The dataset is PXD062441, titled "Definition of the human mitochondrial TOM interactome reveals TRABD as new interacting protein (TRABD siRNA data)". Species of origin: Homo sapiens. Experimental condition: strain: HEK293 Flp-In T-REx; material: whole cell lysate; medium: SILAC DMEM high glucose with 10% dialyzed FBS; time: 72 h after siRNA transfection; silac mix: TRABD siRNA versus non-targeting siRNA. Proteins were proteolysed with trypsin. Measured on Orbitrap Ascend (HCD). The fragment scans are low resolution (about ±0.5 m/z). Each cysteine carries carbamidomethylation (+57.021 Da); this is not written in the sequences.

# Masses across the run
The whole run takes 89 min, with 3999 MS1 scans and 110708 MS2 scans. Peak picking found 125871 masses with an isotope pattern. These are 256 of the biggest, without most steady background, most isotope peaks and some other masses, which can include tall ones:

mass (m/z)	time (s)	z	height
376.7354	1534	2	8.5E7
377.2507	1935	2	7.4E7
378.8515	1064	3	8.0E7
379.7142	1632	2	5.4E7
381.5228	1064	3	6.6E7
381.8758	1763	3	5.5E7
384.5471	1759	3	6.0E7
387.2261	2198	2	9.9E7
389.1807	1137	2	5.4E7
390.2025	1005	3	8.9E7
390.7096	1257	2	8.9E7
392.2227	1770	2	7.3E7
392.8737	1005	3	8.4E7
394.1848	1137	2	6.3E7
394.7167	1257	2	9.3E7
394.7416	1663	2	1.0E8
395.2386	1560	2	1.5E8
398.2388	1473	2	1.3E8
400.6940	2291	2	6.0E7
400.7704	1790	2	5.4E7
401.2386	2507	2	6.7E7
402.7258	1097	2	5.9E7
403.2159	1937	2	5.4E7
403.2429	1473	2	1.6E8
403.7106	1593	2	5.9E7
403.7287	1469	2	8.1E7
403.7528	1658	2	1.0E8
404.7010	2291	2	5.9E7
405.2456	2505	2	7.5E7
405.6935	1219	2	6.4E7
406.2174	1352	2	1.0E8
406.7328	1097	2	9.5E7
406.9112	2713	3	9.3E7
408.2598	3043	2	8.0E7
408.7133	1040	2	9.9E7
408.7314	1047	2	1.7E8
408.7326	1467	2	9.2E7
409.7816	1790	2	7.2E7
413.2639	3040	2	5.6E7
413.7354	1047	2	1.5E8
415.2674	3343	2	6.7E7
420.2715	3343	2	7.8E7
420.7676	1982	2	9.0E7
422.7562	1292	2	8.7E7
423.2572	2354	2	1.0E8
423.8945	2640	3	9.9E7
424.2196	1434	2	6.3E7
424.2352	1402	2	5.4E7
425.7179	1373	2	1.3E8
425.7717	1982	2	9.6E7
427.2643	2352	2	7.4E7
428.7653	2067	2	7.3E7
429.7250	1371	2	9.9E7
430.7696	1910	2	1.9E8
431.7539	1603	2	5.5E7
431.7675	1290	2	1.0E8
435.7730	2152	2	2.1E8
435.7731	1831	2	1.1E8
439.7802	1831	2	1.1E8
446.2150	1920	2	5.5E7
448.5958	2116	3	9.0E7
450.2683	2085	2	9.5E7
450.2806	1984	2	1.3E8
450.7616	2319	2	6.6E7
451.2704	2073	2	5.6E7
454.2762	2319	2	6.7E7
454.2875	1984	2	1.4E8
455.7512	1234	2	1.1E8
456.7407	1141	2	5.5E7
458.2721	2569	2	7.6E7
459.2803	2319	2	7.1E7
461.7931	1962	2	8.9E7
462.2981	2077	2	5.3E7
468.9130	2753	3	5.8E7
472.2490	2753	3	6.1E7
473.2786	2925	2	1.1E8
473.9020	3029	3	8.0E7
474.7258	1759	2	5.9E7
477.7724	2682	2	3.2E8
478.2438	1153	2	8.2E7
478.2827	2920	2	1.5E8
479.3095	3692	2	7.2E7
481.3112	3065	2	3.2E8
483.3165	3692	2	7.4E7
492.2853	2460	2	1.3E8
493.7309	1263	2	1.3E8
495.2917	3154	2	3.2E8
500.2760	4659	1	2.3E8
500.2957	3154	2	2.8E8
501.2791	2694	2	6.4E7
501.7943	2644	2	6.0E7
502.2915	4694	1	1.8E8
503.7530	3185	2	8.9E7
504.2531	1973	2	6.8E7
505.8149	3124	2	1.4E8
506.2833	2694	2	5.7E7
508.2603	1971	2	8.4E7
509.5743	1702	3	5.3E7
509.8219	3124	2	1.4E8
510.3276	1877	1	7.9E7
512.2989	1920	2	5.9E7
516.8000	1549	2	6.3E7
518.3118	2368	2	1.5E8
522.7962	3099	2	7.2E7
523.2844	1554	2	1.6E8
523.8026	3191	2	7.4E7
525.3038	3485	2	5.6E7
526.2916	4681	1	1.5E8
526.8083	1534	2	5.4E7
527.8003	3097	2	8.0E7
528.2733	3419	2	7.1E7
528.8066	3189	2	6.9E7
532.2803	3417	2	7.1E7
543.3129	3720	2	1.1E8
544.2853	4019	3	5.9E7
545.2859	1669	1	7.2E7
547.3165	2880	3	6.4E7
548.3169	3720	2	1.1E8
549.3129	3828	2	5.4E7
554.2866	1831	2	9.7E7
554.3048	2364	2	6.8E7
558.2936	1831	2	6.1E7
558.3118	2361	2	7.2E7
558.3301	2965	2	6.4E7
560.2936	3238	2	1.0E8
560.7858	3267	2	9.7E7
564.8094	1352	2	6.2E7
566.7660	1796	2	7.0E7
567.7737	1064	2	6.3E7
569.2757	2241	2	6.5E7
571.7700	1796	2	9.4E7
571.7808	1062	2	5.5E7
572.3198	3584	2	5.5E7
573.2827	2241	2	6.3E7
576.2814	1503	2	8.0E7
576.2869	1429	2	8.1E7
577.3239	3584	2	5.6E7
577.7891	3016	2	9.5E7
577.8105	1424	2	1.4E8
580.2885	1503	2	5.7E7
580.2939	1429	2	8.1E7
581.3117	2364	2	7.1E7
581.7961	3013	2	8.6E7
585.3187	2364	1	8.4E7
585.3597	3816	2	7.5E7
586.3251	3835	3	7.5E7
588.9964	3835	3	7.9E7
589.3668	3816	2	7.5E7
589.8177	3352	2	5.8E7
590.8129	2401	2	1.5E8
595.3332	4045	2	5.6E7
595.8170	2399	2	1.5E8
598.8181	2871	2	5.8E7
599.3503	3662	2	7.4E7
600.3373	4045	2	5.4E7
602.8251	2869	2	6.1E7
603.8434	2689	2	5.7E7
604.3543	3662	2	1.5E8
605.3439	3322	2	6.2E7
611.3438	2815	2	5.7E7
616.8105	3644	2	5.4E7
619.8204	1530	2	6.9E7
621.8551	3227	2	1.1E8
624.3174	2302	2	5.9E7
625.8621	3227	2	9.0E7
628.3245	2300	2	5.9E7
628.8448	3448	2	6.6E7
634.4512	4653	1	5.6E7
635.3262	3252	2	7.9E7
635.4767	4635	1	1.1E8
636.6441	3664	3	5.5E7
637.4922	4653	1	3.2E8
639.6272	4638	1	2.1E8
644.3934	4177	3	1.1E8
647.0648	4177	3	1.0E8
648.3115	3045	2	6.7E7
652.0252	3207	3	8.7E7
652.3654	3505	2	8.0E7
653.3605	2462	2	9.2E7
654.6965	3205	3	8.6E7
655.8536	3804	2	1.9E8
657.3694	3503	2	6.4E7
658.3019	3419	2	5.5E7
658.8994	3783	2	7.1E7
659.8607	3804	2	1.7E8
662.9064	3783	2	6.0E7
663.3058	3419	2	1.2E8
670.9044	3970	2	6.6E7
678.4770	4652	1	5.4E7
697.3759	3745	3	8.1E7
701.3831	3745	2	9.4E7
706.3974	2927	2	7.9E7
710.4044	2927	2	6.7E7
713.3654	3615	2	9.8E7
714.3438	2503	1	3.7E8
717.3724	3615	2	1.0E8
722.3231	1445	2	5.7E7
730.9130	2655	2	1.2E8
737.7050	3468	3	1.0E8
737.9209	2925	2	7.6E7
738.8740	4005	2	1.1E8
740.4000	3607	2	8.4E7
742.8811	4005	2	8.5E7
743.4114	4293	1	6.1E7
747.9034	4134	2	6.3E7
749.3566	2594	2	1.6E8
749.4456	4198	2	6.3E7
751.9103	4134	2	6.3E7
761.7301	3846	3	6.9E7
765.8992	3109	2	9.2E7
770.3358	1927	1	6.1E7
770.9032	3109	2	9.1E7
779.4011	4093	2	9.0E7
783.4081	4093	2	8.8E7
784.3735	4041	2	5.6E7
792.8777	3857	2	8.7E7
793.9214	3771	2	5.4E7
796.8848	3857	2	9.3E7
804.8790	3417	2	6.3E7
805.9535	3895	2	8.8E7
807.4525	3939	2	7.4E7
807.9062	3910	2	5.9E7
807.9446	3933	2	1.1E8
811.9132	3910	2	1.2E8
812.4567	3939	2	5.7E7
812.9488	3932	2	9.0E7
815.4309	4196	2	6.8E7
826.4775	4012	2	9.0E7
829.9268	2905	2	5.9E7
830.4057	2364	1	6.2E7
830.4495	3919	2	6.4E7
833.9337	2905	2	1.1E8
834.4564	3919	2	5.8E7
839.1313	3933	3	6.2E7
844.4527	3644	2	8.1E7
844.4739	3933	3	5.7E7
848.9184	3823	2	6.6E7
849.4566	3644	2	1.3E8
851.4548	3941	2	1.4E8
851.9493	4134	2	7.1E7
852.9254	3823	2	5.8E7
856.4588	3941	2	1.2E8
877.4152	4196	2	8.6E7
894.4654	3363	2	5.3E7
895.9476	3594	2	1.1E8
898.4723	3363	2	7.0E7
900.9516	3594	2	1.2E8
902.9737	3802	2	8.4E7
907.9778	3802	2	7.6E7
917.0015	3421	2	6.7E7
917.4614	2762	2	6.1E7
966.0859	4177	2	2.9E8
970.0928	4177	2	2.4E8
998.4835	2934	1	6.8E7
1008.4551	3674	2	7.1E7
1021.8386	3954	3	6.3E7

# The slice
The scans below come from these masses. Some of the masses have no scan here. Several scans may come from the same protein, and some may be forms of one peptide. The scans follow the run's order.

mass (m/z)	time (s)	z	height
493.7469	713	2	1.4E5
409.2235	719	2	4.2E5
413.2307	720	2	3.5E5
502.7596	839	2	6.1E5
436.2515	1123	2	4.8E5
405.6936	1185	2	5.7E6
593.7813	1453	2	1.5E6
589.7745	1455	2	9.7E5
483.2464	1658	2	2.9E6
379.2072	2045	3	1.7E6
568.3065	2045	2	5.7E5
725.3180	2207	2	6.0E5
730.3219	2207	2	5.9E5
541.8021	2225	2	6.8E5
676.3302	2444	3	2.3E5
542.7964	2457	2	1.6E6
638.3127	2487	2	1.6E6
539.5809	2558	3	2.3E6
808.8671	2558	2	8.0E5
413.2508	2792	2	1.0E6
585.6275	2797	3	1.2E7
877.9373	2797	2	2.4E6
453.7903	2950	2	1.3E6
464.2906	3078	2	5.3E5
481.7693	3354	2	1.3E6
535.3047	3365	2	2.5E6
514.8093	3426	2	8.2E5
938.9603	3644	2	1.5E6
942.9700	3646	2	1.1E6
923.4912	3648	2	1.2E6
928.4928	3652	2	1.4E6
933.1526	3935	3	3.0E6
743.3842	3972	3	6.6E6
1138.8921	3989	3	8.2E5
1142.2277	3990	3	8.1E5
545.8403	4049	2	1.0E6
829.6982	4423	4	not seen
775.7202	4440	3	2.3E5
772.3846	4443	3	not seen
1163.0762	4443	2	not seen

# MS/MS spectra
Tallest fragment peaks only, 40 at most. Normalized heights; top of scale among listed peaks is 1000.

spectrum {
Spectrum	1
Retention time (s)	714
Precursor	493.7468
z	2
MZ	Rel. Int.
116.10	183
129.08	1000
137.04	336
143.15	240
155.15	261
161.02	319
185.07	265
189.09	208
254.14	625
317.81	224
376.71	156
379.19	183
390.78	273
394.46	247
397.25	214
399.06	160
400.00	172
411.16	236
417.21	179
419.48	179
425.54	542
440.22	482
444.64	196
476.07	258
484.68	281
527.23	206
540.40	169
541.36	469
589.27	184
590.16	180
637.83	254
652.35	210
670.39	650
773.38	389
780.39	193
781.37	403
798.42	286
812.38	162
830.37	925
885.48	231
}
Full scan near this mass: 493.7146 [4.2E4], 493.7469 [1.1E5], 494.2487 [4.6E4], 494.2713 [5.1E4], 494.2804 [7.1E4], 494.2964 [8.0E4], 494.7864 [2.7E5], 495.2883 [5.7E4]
Top candidate: TSQETADVK[Label:13C(6)15N(2)]
Estimated confidence: high
From: Nuclear pore complex protein Nup93 (NUP93, Q8N1F7)
Assignments:
mz,ion
137.04,y1-H2O
155.15,y1
161.02,a2
189.09,b2
254.14,y2
400.00,y7²⁺
440.22,y4
484.68,p-H2O²⁺
541.36,y5
652.35,y6-H2O
670.39,y6
780.39,y7-H2O
781.37,y7-NH3
798.42,y7
885.48,y8

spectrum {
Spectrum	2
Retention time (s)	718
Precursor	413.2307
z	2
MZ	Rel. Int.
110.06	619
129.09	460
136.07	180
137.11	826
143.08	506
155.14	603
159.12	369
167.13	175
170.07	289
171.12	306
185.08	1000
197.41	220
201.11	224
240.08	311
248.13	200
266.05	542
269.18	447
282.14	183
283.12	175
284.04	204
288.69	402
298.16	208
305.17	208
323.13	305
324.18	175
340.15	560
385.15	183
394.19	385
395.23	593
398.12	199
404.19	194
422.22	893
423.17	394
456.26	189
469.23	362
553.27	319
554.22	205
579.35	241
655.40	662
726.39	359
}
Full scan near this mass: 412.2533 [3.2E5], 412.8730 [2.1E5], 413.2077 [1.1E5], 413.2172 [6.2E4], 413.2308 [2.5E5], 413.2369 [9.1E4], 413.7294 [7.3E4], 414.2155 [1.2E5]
Top candidate: VASVAENK[Label:13C(6)15N(2)]
Estimated confidence: high
From: Nuclear pore complex protein Nup93 (NUP93, Q8N1F7)
Assignments:
mz,ion
137.11,y1-H2O
143.08,a2
155.14,y1
171.12,b2
240.08,b3-H2O
269.18,y2
398.12,y3
404.19,p-H2O²⁺
469.23,y4
655.40,y6
726.39,y7

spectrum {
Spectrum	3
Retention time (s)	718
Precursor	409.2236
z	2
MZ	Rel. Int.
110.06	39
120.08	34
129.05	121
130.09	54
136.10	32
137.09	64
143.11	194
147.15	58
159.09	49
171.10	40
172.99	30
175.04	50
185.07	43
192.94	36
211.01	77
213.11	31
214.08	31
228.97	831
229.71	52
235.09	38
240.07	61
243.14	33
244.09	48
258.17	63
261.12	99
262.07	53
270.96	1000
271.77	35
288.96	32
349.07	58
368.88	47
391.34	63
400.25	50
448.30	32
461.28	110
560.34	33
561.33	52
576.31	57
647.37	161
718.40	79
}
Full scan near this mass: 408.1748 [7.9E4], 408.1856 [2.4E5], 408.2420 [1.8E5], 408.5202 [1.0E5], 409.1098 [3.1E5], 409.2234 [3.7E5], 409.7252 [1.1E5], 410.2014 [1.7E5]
Against scan 2, this peptide measures about 8.01 Da lighter. Shared peaks include that scan's b2. Shifted by that mass: scan 2's y1 to 147.15, y2 to 261.12, y4 to 461.28, y6 to 647.37, y7 to 718.40.
Top candidate: VASVAENK
Estimated confidence: high
From: Nuclear pore complex protein Nup93 (NUP93, Q8N1F7)
Assignments:
mz,ion
129.05,y1-H2O
143.11,a2
147.15,y1
171.10,b2
240.07,b3-H2O
243.14,y2-H2O
258.17,b3
261.12,y2
461.28,y4
560.34,y5
647.37,y6
718.40,y7

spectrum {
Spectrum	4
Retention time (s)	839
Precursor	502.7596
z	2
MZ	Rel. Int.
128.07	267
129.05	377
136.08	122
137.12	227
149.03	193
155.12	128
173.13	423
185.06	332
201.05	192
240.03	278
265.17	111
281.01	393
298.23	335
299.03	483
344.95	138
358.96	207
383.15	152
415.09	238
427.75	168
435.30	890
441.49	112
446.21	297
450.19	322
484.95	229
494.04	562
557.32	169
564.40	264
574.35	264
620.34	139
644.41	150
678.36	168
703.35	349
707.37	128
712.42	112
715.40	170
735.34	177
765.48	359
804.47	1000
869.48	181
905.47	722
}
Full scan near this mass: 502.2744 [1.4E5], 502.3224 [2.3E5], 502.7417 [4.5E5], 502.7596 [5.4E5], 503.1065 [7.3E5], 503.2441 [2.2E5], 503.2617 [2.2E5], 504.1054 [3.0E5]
Top candidate: VTTEQYQK[Label:13C(6)15N(2)]
Estimated confidence: high
From: MICOS complex subunit MIC19 (CHCHD3, Q9NX63)
Assignments:
mz,ion
136.08,Imm-Y
137.12,y1-H2O
155.12,y1
173.13,a2
201.05,b2
265.17,y2-H2O
446.21,y3
494.04,p-H2O²⁺
557.32,y4-NH3
574.35,y4
703.35,y5
804.47,y6
905.47,y7

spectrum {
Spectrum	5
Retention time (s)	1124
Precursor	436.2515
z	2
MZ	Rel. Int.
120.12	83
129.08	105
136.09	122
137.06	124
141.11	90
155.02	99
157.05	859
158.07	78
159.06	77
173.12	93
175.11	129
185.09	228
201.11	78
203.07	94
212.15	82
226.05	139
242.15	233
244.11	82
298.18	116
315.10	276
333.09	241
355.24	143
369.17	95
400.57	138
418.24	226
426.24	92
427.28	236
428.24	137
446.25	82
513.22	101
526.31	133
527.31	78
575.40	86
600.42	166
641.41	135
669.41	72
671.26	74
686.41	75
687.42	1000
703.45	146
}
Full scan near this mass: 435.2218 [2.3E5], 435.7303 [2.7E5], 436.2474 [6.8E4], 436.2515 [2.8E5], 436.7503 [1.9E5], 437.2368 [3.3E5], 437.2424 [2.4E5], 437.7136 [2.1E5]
Top candidate: AISSSAISK[Label:13C(6)15N(2)]
Estimated confidence: high
From: Cleavage and polyadenylation specificity factor subunit 7 (CPSF7, Q8N684)
Assignments:
mz,ion
137.06,y1-H2O
155.02,y1
157.05,a2
185.09,b2
242.15,y2
244.11,a3
355.24,y3
426.24,y4
427.28,p-H2O²⁺
446.25,b5
513.22,y5
600.42,y6
669.41,y7-H2O
687.42,y7

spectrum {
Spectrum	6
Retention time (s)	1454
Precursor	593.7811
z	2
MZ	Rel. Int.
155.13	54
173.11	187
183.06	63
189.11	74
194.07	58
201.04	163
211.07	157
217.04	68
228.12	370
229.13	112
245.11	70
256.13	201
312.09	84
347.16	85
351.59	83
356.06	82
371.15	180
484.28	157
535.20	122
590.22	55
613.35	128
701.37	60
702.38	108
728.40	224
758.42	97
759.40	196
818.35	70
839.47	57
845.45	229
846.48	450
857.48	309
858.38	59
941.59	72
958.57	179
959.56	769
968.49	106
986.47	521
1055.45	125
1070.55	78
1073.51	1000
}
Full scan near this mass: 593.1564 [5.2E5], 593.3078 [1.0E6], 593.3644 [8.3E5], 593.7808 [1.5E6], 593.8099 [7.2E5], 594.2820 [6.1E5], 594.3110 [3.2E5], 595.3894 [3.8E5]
Top candidate: ISEEDELDTK[Label:13C(6)15N(2)]
Estimated confidence: high
From: Astrocytic phosphoprotein PEA-15 (PEA15, Q15121)
Assignments:
mz,ion
155.13,y1
173.11,a2
183.06,b2-H2O
201.04,b2
256.13,y2
312.09,b3-H2O
371.15,y3
484.28,y4
613.35,y5
728.40,y6
839.47,y7-H2O
857.48,y7
858.38,y7 iso1
968.49,y8-H2O
986.47,y8
1055.45,y9-H2O
1073.51,y9

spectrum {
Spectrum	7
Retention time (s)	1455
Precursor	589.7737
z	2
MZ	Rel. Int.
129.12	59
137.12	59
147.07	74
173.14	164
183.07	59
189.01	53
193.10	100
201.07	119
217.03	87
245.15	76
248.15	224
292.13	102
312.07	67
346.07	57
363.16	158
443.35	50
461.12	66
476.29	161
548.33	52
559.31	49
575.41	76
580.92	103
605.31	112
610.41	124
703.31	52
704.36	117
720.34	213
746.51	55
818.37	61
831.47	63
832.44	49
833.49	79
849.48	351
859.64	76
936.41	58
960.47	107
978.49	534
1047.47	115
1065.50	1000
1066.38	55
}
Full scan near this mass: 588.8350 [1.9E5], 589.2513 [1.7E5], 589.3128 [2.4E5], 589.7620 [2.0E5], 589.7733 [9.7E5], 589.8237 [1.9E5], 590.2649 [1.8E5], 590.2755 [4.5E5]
Against scan 6, the neutral mass is about 8.01 Da lighter. Shared peaks include that scan's b2. Shifted by that mass: that scan's y1 to 147.07, y2 to 248.15, y3 to 363.16, y4 to 476.29, y5 to 605.31.
Top candidate: ISEEDELDTK
Estimated confidence: high
From: Astrocytic phosphoprotein PEA-15 (PEA15, Q15121)
Assignments:
mz,ion
129.12,y1-H2O
147.07,y1
173.14,a2
183.07,b2-H2O
201.07,b2
248.15,y2
312.07,b3-H2O
346.07,y3-NH3
363.16,y3
476.29,y4
580.92,p-H2O²⁺
605.31,y5
720.34,y6
831.47,y7-H2O
849.48,y7
960.47,y8-H2O
978.49,y8
1047.47,y9-H2O
1065.50,y9
1066.38,y9 iso1

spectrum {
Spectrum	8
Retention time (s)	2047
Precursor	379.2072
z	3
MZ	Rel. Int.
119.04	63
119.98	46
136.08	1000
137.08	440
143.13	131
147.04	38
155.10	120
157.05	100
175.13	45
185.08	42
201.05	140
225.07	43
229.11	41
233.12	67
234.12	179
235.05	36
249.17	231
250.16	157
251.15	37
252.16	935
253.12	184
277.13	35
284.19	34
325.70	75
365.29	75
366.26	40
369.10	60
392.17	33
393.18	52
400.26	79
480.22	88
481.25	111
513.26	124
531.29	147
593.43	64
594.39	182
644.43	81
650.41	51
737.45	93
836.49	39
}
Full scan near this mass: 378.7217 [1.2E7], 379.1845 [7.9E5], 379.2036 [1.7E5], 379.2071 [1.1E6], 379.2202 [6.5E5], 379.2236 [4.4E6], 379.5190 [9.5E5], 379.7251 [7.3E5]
Top candidate: GLDISHISQR[Label:13C(6)15N(4)]
Estimated confidence: fairly high
From: Nuclear pore complex protein Nup93 (NUP93, Q8N1F7)
Assignments:
mz,ion
143.13,a2
157.05,y2²⁺
185.08,y1
201.05,y3²⁺
325.70,y5²⁺
400.26,y3
513.26,y4
650.41,y5
737.45,y6

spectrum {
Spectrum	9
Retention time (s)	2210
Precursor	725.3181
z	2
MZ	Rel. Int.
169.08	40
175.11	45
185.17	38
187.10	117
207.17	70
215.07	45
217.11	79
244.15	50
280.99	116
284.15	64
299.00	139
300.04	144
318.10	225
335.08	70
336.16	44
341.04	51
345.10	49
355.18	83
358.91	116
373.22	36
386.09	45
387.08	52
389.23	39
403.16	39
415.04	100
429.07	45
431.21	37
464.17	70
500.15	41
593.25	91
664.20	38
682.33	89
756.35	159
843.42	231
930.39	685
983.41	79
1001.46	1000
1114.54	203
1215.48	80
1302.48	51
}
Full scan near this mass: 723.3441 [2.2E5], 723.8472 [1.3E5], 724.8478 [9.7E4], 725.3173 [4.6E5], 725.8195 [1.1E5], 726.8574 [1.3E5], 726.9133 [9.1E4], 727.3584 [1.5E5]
Top candidate: FSTIASSYEECR
Estimated confidence: high
From: Dipeptidyl peptidase 3 (DPP3, Q9NY33)
Assignments:
mz,ion
175.11,y1
207.17,a2
217.11,b2-H2O
318.10,y2-NH3 or b3-H2O
335.08,y2
336.16,b3
431.21,b4-H2O
464.17,y3
593.25,y4
756.35,y5
843.42,y6
930.39,y7
983.41,y8-H2O
1001.46,y8
1114.54,y9
1215.48,y10
1302.48,y11

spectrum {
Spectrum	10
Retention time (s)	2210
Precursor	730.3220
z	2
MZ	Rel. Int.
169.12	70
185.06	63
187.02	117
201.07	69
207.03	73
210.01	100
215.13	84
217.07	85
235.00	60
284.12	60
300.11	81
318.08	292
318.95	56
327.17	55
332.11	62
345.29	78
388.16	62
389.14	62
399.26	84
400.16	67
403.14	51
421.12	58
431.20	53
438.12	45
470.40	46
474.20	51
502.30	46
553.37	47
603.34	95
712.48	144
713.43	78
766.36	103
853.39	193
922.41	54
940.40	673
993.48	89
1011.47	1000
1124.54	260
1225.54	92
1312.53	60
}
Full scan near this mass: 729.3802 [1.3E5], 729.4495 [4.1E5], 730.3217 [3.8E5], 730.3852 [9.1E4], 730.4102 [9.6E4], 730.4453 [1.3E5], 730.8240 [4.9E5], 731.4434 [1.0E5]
Compared with scan 9, this peptide measures about 10.01 Da heavier. Moved by the same mass: scan 9's y1 to 185.06, y2 to 345.29, y3 to 474.20, y4 to 603.34, y5 to 766.36.
Top candidate: FSTIASSYEECR[Label:13C(6)15N(4)]
Estimated confidence: high
From: Dipeptidyl peptidase 3 (DPP3, Q9NY33)
Assignments:
mz,ion
185.06,y1
207.03,a2
217.07,b2-H2O
318.08,b3-H2O
327.17,y2-H2O
345.29,y2
431.20,b4-H2O
474.20,y3
502.30,b5-H2O
603.34,y4
766.36,y5
853.39,y6
922.41,y7-H2O
940.40,y7
993.48,y8-H2O
1011.47,y8
1124.54,y9
1225.54,y10
1312.53,y11

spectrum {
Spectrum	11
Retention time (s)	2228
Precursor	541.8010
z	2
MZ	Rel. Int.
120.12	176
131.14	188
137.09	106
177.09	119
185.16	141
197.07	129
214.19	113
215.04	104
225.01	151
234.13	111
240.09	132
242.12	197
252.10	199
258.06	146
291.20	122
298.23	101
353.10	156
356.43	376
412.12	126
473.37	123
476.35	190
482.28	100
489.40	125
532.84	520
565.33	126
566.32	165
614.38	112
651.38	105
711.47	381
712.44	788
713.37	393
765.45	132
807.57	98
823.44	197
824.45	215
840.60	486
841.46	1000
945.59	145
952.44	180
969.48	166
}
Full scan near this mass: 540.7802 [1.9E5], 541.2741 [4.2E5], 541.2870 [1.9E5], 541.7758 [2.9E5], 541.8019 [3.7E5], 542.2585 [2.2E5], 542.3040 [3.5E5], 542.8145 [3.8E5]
Top candidate: QIEPSLYPK[Label:13C(6)15N(2)]
Estimated confidence: low
From: RNA polymerase II-associated protein 3 (RPAP3, Q9H6T3), if the peptide is right
Assignments:
mz,ion
137.09,y1-H2O
214.19,a2
225.01,b2-NH3
234.13,y2-H2O
242.12,b2
252.10,y2
353.10,b3-H2O
532.84,p-H2O²⁺
651.38,b6-NH3
712.44,y6
713.37,y6 iso1
823.44,y7-H2O
824.45,y7-NH3
841.46,y7

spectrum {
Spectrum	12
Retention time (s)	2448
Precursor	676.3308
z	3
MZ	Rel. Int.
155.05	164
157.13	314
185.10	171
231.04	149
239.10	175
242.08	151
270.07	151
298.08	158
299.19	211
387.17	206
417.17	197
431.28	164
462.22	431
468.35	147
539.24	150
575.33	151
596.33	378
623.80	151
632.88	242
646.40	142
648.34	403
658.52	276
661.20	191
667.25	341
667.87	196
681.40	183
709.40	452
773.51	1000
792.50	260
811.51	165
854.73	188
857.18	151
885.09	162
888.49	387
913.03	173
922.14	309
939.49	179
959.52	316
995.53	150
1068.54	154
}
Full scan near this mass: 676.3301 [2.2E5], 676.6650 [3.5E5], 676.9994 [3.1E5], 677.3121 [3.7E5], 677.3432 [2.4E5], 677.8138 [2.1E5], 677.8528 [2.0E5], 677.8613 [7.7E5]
Top candidate: THSVNGITEEADPTIYSGK[Label:13C(6)15N(2)]
Estimated confidence: high
From: Cold shock domain-containing protein E1 (CSDE1, O75534)
Assignments:
mz,ion
155.05,y1
239.10,b2
270.07,b5²⁺
298.08,a3
299.19,y3
387.17,y7²⁺
462.22,y4
539.24,b5
575.33,y5
596.33,b6
667.25,b13-H2O²⁺
681.40,a7
709.40,b7
773.51,y7
792.50,b8-H2O
888.49,y8
939.49,b9
959.52,y9
1068.54,b10

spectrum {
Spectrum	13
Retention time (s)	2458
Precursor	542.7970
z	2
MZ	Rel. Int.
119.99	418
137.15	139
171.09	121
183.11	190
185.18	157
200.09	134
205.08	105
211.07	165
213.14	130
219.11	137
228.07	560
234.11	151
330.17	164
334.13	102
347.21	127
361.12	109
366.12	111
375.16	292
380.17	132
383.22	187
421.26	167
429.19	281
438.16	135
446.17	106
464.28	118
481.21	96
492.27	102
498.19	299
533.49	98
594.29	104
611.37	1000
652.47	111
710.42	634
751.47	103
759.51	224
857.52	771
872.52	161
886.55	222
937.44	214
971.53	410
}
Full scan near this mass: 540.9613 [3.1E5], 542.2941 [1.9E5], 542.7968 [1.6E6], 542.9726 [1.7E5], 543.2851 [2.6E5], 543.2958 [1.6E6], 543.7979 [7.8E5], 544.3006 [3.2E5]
Top candidate: INFVIDNNK[Label:13C(6)15N(2)]
Estimated confidence: high
From: Cold shock domain-containing protein E1 (CSDE1, O75534)
Assignments:
mz,ion
119.99,Imm-F
137.15,y1-H2O
200.09,a2
211.07,b2-NH3
228.07,b2
347.21,a3
366.12,y3-NH3
375.16,b3
383.22,y3
429.19,y7²⁺
481.21,y4-NH3
498.19,y4
594.29,y5-NH3
611.37,y5
710.42,y6
857.52,y7
971.53,y8

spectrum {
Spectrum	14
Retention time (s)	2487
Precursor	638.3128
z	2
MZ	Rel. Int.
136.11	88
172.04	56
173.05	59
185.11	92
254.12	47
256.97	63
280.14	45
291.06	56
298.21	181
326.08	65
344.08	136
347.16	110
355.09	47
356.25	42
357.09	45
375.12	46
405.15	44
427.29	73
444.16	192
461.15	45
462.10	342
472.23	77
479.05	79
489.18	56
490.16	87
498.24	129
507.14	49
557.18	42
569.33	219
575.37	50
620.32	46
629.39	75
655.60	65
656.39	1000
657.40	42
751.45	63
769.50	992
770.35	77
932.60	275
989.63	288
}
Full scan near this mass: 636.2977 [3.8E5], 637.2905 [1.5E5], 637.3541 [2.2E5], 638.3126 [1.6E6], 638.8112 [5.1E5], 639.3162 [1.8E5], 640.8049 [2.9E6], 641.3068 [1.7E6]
Top candidate: DGNGYISAAELR[Label:13C(6)15N(4)]
Estimated confidence: high
From: Calmodulin-1 (CALM1, P0DP23)
Assignments:
mz,ion
136.11,Imm-Y
173.05,b2
185.11,y1
280.14,y2-H2O
298.21,y2
326.08,b4-H2O
344.08,b4
427.29,y3
489.18,b5-H2O
490.16,b5-NH3
498.24,y4
507.14,b5
569.33,y5
620.32,b6
629.39,p-H2O²⁺
656.39,y6
657.40,y6 iso1
751.45,y7-H2O
769.50,y7
770.35,y7 iso1
932.60,y8
989.63,y9

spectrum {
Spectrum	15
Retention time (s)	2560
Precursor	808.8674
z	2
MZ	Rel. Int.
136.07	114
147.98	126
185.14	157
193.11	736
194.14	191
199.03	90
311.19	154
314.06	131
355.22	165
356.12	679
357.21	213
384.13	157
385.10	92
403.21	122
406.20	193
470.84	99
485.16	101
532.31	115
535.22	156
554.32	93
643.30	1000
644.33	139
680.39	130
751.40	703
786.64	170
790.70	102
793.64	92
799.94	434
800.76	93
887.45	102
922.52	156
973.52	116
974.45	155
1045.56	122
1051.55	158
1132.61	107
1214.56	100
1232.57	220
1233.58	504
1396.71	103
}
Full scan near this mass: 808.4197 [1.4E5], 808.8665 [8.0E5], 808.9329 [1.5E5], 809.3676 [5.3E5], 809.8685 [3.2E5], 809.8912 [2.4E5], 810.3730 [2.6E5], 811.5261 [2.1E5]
Top candidate: DTDSEEEIR[Label:13C(6)15N(4)]EAFR[Label:13C(6)15N(4)]
Estimated confidence: high
From: Calmodulin-1 (CALM1, P0DP23)
Assignments:
mz,ion
185.14,y1
199.03,b2-H2O
314.06,b3-H2O
403.21,y3
406.20,y6²⁺
470.84,y7²⁺
532.31,y4
535.22,y8²⁺
643.30,y10²⁺ or b11²⁺
680.39,y5-H2O
751.40,y12²⁺
799.94,p-H2O²⁺
922.52,y7-H2O
1051.55,y8-H2O
1214.56,b10

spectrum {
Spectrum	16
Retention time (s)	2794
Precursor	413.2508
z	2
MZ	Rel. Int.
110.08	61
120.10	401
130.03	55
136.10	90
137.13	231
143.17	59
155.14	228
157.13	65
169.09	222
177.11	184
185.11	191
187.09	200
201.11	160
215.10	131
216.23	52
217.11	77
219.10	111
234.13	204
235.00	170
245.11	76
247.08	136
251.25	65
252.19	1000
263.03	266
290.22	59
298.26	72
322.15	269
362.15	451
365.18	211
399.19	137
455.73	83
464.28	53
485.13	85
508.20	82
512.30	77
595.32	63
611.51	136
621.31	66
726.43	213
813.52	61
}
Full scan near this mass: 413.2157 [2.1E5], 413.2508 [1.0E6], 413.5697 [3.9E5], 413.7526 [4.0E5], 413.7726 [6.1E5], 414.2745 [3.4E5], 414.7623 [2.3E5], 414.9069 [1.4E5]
Top candidate: VDFVIPK[Label:13C(6)15N(2)]
Estimated confidence: high
From: Cold shock domain-containing protein E1 (CSDE1, O75534)
Assignments:
mz,ion
120.10,Imm-F
137.13,y1-H2O
155.14,y1
187.09,a2
215.10,b2
234.13,y2-H2O
252.19,y2
362.15,b3
365.18,y3
464.28,y4
611.51,y5
726.43,y6

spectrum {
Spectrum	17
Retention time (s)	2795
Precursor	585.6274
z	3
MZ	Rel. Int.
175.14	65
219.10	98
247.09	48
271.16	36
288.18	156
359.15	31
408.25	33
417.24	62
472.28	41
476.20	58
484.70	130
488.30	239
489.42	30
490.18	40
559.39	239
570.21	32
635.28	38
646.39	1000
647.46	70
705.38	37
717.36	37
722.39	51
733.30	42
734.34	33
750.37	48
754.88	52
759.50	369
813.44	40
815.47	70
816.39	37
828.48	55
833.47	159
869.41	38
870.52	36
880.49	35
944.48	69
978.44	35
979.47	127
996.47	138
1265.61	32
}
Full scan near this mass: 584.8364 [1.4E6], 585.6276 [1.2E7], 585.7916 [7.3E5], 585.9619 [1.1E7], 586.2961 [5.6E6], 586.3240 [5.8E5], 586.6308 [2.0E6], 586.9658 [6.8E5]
Top candidate: VFDKDGNGYISAAELR
Estimated confidence: high
From: Calmodulin-1 (CALM1, P0DP23)
Assignments:
mz,ion
175.14,y1
219.10,a2
247.09,b2
271.16,y2-NH3
288.18,y2
408.25,b8-H2O²⁺
472.28,b4-H2O
488.30,y4
489.42,y4 iso1
559.39,y5
646.39,y6
647.46,y6 iso1
754.88,y14²⁺
759.50,y7
815.47,b8-H2O
828.48,y15²⁺
833.47,b8
978.44,b9-H2O
979.47,y9
996.47,b9
1265.61,y12

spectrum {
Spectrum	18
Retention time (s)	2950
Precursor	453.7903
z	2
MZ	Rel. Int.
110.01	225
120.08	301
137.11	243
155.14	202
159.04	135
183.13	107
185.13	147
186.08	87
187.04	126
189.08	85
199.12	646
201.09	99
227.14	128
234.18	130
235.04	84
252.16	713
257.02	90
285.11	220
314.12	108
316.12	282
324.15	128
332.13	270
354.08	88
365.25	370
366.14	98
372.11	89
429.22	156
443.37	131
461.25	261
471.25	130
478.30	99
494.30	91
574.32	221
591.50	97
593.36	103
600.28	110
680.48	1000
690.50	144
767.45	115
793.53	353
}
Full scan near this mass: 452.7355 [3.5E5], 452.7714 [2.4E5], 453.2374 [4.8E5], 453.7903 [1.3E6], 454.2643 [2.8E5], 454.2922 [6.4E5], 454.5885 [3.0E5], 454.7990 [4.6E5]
Top candidate: ILSVELPK[Label:13C(6)15N(2)]
Estimated confidence: high
From: DNA replication complex GINS protein PSF3 (GINS3, Q9BRX5)
Assignments:
mz,ion
137.11,y1-H2O
155.14,y1
199.12,a2
227.14,b2
234.18,y2-H2O
252.16,y2
314.12,b3
365.25,y3
366.14,y3 iso1
494.30,y4
593.36,y5
680.48,y6
793.53,y7

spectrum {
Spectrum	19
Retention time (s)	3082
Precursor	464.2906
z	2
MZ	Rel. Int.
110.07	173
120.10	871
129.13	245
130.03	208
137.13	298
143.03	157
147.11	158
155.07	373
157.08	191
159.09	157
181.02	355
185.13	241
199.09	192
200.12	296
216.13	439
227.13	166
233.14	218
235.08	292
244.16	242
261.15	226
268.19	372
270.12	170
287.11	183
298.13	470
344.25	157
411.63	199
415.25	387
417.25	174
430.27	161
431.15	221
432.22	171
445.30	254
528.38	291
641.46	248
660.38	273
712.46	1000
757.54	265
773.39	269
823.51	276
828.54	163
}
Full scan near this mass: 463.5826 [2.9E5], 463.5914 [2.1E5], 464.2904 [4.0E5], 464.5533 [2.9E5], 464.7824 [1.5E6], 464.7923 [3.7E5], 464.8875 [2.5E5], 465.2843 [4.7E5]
Top candidate: SQALLFIK[Label:13C(6)15N(2)]
Estimated confidence: high
From: Symplekin (SYMPK, Q92797)
Assignments:
mz,ion
120.10,Imm-F
137.13,y1-H2O
155.07,y1
199.09,b2-NH3
216.13,b2
268.19,y2
270.12,b3-NH3
287.11,b3
415.25,y3
528.38,y4
641.46,y5
660.38,b6
712.46,y6
773.39,b7
823.51,y7-NH3

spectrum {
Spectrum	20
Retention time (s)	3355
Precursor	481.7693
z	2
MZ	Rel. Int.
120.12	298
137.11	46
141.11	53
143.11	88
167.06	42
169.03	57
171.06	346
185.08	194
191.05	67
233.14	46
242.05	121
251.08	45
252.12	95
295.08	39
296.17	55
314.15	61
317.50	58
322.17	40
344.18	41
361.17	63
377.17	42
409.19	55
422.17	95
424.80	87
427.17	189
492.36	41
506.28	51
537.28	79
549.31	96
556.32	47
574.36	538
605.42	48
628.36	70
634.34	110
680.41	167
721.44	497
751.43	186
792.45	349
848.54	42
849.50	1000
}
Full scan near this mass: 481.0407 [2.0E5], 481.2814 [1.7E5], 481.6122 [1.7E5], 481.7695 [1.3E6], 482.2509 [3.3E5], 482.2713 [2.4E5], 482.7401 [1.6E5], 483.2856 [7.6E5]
Top candidate: LGAFFLER[Label:13C(6)15N(4)]
Estimated confidence: high
From: DNA replication complex GINS protein PSF3 (GINS3, Q9BRX5)
Assignments:
mz,ion
120.12,Imm-F
143.11,a2
167.06,y1-H2O
171.06,b2
185.08,y1
242.05,b3
296.17,y2-H2O
314.15,y2
409.19,y3-H2O
427.17,y3
556.32,y4-H2O
574.36,y4
721.44,y5
792.45,y6
849.50,y7

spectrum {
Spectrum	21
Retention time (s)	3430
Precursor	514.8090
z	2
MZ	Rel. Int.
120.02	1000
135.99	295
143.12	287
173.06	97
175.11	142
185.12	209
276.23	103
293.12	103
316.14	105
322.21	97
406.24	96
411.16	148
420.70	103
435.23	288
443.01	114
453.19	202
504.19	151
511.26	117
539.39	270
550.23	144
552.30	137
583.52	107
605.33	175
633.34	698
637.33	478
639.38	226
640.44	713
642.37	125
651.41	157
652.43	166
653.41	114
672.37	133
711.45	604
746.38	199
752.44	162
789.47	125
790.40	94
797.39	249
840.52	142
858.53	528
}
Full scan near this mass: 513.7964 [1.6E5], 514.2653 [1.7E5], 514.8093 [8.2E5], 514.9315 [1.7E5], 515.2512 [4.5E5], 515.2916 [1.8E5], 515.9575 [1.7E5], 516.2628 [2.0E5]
Top candidate: GLFATQLIR[Label:13C(6)15N(4)]
Estimated confidence: high
From: Protein-lysine N-trimethyltransferase SMYD5 (SMYD5, Q6GMV2)
Assignments:
mz,ion
120.02,Imm-F
143.12,a2
185.12,y1
411.16,y3
539.39,y4
640.44,y5
711.45,y6
840.52,y7-H2O
858.53,y7

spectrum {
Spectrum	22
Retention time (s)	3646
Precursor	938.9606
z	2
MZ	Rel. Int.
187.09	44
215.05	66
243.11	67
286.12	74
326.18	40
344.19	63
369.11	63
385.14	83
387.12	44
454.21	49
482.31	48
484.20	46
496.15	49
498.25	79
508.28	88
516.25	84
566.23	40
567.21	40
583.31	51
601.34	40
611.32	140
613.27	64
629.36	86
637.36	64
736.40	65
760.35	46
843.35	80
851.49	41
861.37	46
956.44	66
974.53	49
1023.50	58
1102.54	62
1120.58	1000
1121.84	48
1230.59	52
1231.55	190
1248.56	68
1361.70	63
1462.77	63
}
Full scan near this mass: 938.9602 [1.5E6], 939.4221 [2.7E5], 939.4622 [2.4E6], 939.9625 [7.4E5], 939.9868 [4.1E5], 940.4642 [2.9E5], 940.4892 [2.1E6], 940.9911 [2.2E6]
Top candidate: GDLETLQPGDDVEFTIK
Estimated confidence: high
From: Cold shock domain-containing protein E1 (CSDE1, O75534)
Assignments:
mz,ion
243.11,y2-NH3
286.12,b3
344.19,y3-NH3
387.12,a4
498.25,b5-H2O
508.28,y4
516.25,b5
601.34,a6
611.32,b6-H2O
629.36,b6
637.36,y5
736.40,y6
851.49,y7
1023.50,y9
1102.54,y10-H2O
1120.58,y10
1230.59,y11-H2O
1231.55,y11-NH3
1248.56,y11
1361.70,y12
1462.77,y13

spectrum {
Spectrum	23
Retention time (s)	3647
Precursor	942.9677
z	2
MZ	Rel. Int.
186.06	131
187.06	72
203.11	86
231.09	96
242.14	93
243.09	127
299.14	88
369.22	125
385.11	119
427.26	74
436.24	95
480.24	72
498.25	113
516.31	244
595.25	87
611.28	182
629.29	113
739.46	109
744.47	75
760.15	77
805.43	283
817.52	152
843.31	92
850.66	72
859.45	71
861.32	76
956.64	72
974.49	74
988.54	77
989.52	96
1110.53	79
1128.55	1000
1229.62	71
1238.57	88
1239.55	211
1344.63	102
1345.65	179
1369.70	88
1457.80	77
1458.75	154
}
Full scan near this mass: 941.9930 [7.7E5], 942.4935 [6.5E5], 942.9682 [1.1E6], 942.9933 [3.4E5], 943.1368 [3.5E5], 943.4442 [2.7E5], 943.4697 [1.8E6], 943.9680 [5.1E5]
Compared with scan 22, the neutral mass is about 8.01 Da heavier. Shared peaks include that scan's b6. Shifted by that mass: scan 22's y6 to 744.47, y7 to 859.45, y10 to 1128.55, y12 to 1369.70.
Top candidate: GDLETLQPGDDVEFTIK[Label:13C(6)15N(2)]
Estimated confidence: high
From: Cold shock domain-containing protein E1 (CSDE1, O75534)
Assignments:
mz,ion
369.22,y3
498.25,b5-H2O
516.31,y4 or b5
611.28,b6-H2O
629.29,b6
739.46,b7-H2O
744.47,y6
859.45,y7
956.64,y8-H2O
974.49,y8
1110.53,y10-H2O
1128.55,y10
1238.57,y11-H2O
1239.55,y11-NH3
1369.70,y12

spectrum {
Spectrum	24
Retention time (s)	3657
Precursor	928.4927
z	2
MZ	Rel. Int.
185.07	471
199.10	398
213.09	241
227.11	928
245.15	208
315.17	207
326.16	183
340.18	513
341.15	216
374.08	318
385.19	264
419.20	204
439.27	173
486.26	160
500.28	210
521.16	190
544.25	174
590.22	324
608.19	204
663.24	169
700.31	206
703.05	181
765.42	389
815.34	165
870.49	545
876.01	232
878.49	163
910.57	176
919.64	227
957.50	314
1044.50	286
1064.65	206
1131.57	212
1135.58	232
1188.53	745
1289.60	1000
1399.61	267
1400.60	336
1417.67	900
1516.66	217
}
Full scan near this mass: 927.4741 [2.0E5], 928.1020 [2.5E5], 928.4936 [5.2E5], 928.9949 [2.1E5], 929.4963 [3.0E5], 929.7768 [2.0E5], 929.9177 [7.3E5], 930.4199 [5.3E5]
Top candidate: LLLVQTGSSSPCLDLSR[Label:13C(6)15N(4)]
Estimated confidence: high
From: 4'-phosphopantetheine phosphatase (PANK4, Q9NVE7)
Assignments:
mz,ion
185.07,y1
199.10,a2
227.11,b2
340.18,b3
385.19,y3
439.27,b4
500.28,y4
700.31,y13-H2O²⁺
815.34,y15²⁺
870.49,y7
919.64,p-H2O²⁺
957.50,y8
1044.50,y9
1131.57,y10
1188.53,y11
1289.60,y12
1399.61,y13-H2O
1400.60,y13-NH3
1417.67,y13
1516.66,y14

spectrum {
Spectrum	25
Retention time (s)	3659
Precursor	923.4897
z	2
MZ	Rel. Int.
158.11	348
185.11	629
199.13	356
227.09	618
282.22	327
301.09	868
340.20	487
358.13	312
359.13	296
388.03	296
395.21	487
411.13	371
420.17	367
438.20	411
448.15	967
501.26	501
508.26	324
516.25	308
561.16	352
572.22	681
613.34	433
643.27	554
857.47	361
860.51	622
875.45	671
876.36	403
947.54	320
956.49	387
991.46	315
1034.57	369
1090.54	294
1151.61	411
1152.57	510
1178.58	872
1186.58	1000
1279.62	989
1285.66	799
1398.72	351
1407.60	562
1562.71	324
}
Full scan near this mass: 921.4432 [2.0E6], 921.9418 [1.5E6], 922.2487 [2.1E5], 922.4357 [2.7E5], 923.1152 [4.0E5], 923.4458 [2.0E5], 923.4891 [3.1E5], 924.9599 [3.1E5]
Compared with scan 24, the neutral mass is about 10.01 Da lighter. Shared peaks include scan 24's b2 and b3. Shifted by that mass: scan 24's y7 to 860.51, y8 to 947.54, y9 to 1034.57, y11 to 1178.58, y12 to 1279.62.
Top candidate: LLLVQTGSSSPCLDLSR
Estimated confidence: high
From: 4'-phosphopantetheine phosphatase (PANK4, Q9NVE7)
Assignments:
mz,ion
199.13,a2
227.09,b2
340.20,b3
561.16,y10²⁺
860.51,y7
947.54,y8
1034.57,y9
1178.58,y11
1279.62,y12
1407.60,y13

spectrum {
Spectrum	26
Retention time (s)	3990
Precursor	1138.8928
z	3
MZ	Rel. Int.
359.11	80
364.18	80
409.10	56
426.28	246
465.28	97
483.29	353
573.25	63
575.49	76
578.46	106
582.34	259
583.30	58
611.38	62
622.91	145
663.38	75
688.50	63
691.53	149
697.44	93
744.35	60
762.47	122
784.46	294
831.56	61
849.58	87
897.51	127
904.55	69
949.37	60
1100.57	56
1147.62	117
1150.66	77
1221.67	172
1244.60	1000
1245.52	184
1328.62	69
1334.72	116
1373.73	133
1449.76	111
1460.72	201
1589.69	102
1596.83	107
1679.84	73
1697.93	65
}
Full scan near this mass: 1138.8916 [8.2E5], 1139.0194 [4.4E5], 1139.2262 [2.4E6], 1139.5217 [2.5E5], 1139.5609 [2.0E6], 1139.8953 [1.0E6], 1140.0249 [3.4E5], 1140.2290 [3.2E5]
Top candidate: ILHTLLASGEDALDFTQESEPSYISDVGPPGR
Estimated confidence: high
From: Nuclear pore complex protein Nup93 (NUP93, Q8N1F7)
Assignments:
mz,ion
364.18,b3
426.28,y4
465.28,b4
483.29,y5
578.46,b5
582.34,y6
583.30,y6 iso1
611.38,b12²⁺
622.91,y12²⁺
691.53,b6
697.44,y7
744.35,b7-H2O
762.47,b7
784.46,y8
831.56,b8-H2O
849.58,b8 or b16²⁺
897.51,y9
904.55,b17-H2O²⁺
1147.62,y11
1150.66,b11
1221.67,b12
1244.60,y12
1245.52,y12 iso1
1334.72,b13
1373.73,y13
1449.76,b14
1460.72,y14
1589.69,y15
1596.83,b15
1679.84,b16-H2O
1697.93,b16

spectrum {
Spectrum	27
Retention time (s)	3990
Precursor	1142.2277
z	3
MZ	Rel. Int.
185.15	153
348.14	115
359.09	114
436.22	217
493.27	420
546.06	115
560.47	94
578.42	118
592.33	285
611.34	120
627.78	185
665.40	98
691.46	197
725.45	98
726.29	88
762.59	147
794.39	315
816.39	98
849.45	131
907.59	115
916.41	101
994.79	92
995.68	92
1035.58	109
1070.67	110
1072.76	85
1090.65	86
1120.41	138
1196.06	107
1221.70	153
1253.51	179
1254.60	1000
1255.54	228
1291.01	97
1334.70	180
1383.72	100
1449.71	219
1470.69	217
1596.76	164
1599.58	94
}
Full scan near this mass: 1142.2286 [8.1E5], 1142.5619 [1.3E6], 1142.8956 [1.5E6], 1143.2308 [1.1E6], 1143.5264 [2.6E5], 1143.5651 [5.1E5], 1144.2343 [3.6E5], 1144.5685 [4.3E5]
Relative to scan 26, this peptide measures about 10.00 Da heavier. The peaks in common include scan 26's b5, b6, b7, b12, b12²⁺, b13, b14 and b15. Shifted by that mass: scan 26's y4 to 436.22, y5 to 493.27, y6 to 592.33, y8 to 794.39, y9 to 907.59.
Top candidate: ILHTLLASGEDALDFTQESEPSYISDVGPPGR[Label:13C(6)15N(4)]
Estimated confidence: high
From: Nuclear pore complex protein Nup93 (NUP93, Q8N1F7)
Assignments:
mz,ion
185.15,y1
436.22,y4
493.27,y5
578.42,b5
592.33,y6
611.34,b12²⁺
627.78,y12²⁺
691.46,b6
725.45,b14²⁺
762.59,b7
794.39,y8
849.45,b8 or b16²⁺
907.59,y9
1035.58,b10
1070.67,y10
1221.70,b12
1254.60,y12
1255.54,y12 iso1
1334.70,b13
1383.72,y13
1449.71,b14
1470.69,y14
1596.76,b15
1599.58,y30²⁺ or y15

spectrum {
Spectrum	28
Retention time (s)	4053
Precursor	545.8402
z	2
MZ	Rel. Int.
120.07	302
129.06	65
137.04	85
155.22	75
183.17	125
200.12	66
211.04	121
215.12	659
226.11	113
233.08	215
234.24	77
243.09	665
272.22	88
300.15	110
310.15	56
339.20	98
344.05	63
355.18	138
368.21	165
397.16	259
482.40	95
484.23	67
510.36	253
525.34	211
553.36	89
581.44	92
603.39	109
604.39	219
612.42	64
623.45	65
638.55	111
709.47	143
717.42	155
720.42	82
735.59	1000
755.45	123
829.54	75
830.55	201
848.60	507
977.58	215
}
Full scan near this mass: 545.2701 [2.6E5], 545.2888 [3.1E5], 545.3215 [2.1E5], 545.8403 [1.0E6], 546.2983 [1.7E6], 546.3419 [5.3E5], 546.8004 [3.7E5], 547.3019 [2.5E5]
Top candidate: LELPLWLAK[Label:13C(6)15N(2)]
Estimated confidence: high
From: DNA replication complex GINS protein PSF3 (GINS3, Q9BRX5)
Assignments:
mz,ion
137.04,y1-H2O
155.22,y1
215.12,a2
226.11,y2
243.09,b2
339.20,y3
368.21,y6²⁺
525.34,y4
638.55,y5
735.59,y6
848.60,y7
977.58,y8

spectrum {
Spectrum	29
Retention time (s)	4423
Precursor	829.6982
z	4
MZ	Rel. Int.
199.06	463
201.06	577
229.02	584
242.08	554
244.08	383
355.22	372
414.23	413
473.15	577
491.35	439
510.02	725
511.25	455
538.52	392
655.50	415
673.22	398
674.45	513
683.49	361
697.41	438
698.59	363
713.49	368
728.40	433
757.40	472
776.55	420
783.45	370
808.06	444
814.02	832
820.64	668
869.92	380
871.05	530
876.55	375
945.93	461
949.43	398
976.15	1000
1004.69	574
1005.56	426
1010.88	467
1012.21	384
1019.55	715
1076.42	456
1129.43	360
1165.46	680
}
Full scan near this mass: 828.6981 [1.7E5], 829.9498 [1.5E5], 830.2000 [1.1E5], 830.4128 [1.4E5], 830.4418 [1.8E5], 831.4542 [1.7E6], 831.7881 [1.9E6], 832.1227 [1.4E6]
Top candidate: LLGTQHGEGNSALSPLNPGELLIALHNIDSVK[Label:13C(6)15N(2)]
Estimated confidence: fairly high
From: Symplekin (SYMPK, Q92797)
Assignments:
mz,ion
683.49,y6
820.64,y7
871.05,y16²⁺
976.15,y18²⁺
1004.69,y9
1005.56,y9 iso1
1019.55,y19²⁺
1076.42,y20²⁺
1165.46,b12

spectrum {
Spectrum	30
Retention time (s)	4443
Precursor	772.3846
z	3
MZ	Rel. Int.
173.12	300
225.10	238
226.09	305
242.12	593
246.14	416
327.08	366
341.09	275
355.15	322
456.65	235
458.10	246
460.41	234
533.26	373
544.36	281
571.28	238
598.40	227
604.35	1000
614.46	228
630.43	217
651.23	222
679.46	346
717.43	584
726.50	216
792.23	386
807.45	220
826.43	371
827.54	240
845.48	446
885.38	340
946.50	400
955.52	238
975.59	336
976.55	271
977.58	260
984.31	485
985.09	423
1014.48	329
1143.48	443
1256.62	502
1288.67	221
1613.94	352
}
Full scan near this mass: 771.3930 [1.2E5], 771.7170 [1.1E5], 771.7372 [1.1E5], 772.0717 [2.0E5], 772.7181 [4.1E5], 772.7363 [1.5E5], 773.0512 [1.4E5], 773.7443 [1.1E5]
Top candidate: FPEDGPELEEILTQLATADAR
Estimated confidence: high
From: Dipeptidyl peptidase 3 (DPP3, Q9NY33)
Assignments:
mz,ion
246.14,y2
533.26,y5
604.35,y6
651.23,y12²⁺
717.43,y7
845.48,y8
885.38,b8
946.50,y9
1014.48,b9
1143.48,b10
1256.62,b11

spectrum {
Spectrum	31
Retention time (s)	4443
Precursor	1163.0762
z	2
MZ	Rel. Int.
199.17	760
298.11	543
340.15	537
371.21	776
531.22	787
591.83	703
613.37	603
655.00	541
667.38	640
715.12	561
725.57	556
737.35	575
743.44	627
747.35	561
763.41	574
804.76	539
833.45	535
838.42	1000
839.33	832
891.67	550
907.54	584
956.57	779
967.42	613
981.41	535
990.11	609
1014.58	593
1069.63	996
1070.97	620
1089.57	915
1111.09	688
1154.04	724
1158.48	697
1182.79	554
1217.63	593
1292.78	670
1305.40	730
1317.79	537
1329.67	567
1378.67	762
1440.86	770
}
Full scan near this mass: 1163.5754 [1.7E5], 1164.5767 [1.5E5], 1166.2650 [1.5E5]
Top candidate: FPEDGPELEEILTQLATADAR[Label:13C(6)15N(4)]
Estimated confidence: medium
From: Dipeptidyl peptidase 3 (DPP3, Q9NY33), if the peptide is right
Assignments:
mz,ion
371.21,y3
591.83,y11²⁺
956.57,y9
1014.58,b9
1069.63,y10
1089.57,y20²⁺
1154.04,p-H2O²⁺
1182.79,y11
1440.86,y13

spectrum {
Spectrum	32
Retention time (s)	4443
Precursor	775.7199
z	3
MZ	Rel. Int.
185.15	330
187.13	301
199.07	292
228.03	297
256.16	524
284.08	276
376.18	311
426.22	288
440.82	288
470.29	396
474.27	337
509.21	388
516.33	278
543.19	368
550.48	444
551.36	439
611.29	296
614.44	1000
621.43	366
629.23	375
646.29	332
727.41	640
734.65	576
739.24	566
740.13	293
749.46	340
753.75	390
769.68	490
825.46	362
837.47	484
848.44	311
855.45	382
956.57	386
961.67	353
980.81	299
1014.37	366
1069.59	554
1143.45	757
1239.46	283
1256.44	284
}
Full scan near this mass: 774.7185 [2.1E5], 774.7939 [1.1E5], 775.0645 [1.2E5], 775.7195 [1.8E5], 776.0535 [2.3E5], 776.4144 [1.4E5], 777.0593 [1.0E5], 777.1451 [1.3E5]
Against scan 30, this peptide measures about 10.01 Da heavier. Shared peaks include scan 30's b9, b10 and b11. Shifted by that mass: that scan's y2 to 256.16, y5 to 543.19, y6 to 614.44, y7 to 727.41, y8 to 855.45.
Top candidate: FPEDGPELEEILTQLATADAR[Label:13C(6)15N(4)]
Estimated confidence: high
From: Dipeptidyl peptidase 3 (DPP3, Q9NY33)
Assignments:
mz,ion
185.15,y1
256.16,y2
543.19,y5
614.44,y6
629.23,b11²⁺
727.41,y7
769.68,p-H2O³⁺
855.45,y8
956.57,y9
1014.37,b9
1069.59,y10
1143.45,b10
1256.44,b11

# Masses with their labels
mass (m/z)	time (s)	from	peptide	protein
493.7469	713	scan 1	TSQETADVK[Label:13C(6)15N(2)]	NUP93
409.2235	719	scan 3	VASVAENK	NUP93
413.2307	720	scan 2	VASVAENK[Label:13C(6)15N(2)]	NUP93
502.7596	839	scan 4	VTTEQYQK[Label:13C(6)15N(2)]	CHCHD3
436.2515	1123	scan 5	AISSSAISK[Label:13C(6)15N(2)]	CPSF7
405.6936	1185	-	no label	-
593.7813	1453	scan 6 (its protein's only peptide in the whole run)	ISEEDELDTK[Label:13C(6)15N(2)]	PEA15 (rests on one peptide)
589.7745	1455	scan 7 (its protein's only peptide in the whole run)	ISEEDELDTK	PEA15 (rests on one peptide)
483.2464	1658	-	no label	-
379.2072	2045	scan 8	GLDISHISQR[Label:13C(6)15N(4)]	NUP93
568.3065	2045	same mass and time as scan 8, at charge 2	GLDISHISQR[Label:13C(6)15N(4)]	NUP93
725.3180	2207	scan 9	FSTIASSYEECR	DPP3
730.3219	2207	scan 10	FSTIASSYEECR[Label:13C(6)15N(4)]	DPP3
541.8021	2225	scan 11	QIEPSLYPK[Label:13C(6)15N(2)] (uncertain)	RPAP3, if the peptide is right
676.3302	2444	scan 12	THSVNGITEEADPTIYSGK[Label:13C(6)15N(2)]	CSDE1
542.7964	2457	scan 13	INFVIDNNK[Label:13C(6)15N(2)]	CSDE1
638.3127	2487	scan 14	DGNGYISAAELR[Label:13C(6)15N(4)]	CALM1
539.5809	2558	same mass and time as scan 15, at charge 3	DTDSEEEIR[Label:13C(6)15N(4)]EAFR[Label:13C(6)15N(4)]	CALM1
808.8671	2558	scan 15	DTDSEEEIR[Label:13C(6)15N(4)]EAFR[Label:13C(6)15N(4)]	CALM1
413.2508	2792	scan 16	VDFVIPK[Label:13C(6)15N(2)]	CSDE1
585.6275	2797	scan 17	VFDKDGNGYISAAELR	CALM1
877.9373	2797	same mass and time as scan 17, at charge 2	VFDKDGNGYISAAELR	CALM1
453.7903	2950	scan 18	ILSVELPK[Label:13C(6)15N(2)]	GINS3
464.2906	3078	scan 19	SQALLFIK[Label:13C(6)15N(2)]	SYMPK
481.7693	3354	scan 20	LGAFFLER[Label:13C(6)15N(4)]	GINS3
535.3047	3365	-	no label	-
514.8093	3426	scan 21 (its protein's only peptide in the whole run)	GLFATQLIR[Label:13C(6)15N(4)]	SMYD5 (rests on one peptide)
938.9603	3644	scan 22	GDLETLQPGDDVEFTIK	CSDE1
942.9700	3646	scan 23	GDLETLQPGDDVEFTIK[Label:13C(6)15N(2)]	CSDE1
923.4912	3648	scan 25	LLLVQTGSSSPCLDLSR	PANK4
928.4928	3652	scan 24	LLLVQTGSSSPCLDLSR[Label:13C(6)15N(4)]	PANK4
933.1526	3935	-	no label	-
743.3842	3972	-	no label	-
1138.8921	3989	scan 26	ILHTLLASGEDALDFTQESEPSYISDVGPPGR	NUP93
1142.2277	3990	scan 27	ILHTLLASGEDALDFTQESEPSYISDVGPPGR[Label:13C(6)15N(4)]	NUP93
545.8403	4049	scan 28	LELPLWLAK[Label:13C(6)15N(2)]	GINS3
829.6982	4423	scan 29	LLGTQHGEGNSALSPLNPGELLIALHNIDSVK[Label:13C(6)15N(2)]	SYMPK
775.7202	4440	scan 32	FPEDGPELEEILTQLATADAR[Label:13C(6)15N(4)]	DPP3
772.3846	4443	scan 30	FPEDGPELEEILTQLATADAR	DPP3
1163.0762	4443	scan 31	FPEDGPELEEILTQLATADAR[Label:13C(6)15N(4)] (uncertain)	DPP3, if the peptide is right

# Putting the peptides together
- Scans 1, 2, 3, 8, 26 and 27: 4 peptides of Nuclear pore complex protein Nup93 (NUP93, Q8N1F7). These scans cover residues 51-59, 68-77, 144-175 and 612-619 of its 819 residues.
- Scans 9, 10, 30 and 32: 2 peptides of Dipeptidyl peptidase 3 (DPP3, Q9NY33). These scans cover residues 499-510 and 704-724 of its 737 residues. Scan 31 may belong here too.
- Scans 12, 13, 16, 22 and 23: 4 peptides of Cold shock domain-containing protein E1 (CSDE1, O75534). These scans cover residues 158-166, 218-234, 289-295 and 582-600 of its 798 residues.
- Scans 14, 15 and 17: 3 peptides of Calmodulin-1 (CALM1, P0DP23). These scans cover residues 79-107 of its 149 residues.
- Scans 18, 20 and 28: 3 peptides of DNA replication complex GINS protein PSF3 (GINS3, Q9BRX5). These scans cover residues 43-50, 66-74 and 83-90 of its 216 residues.
- Scans 19 and 29: 2 peptides of Symplekin (SYMPK, Q92797). These scans cover residues 730-737 and 925-956 of its 1274 residues.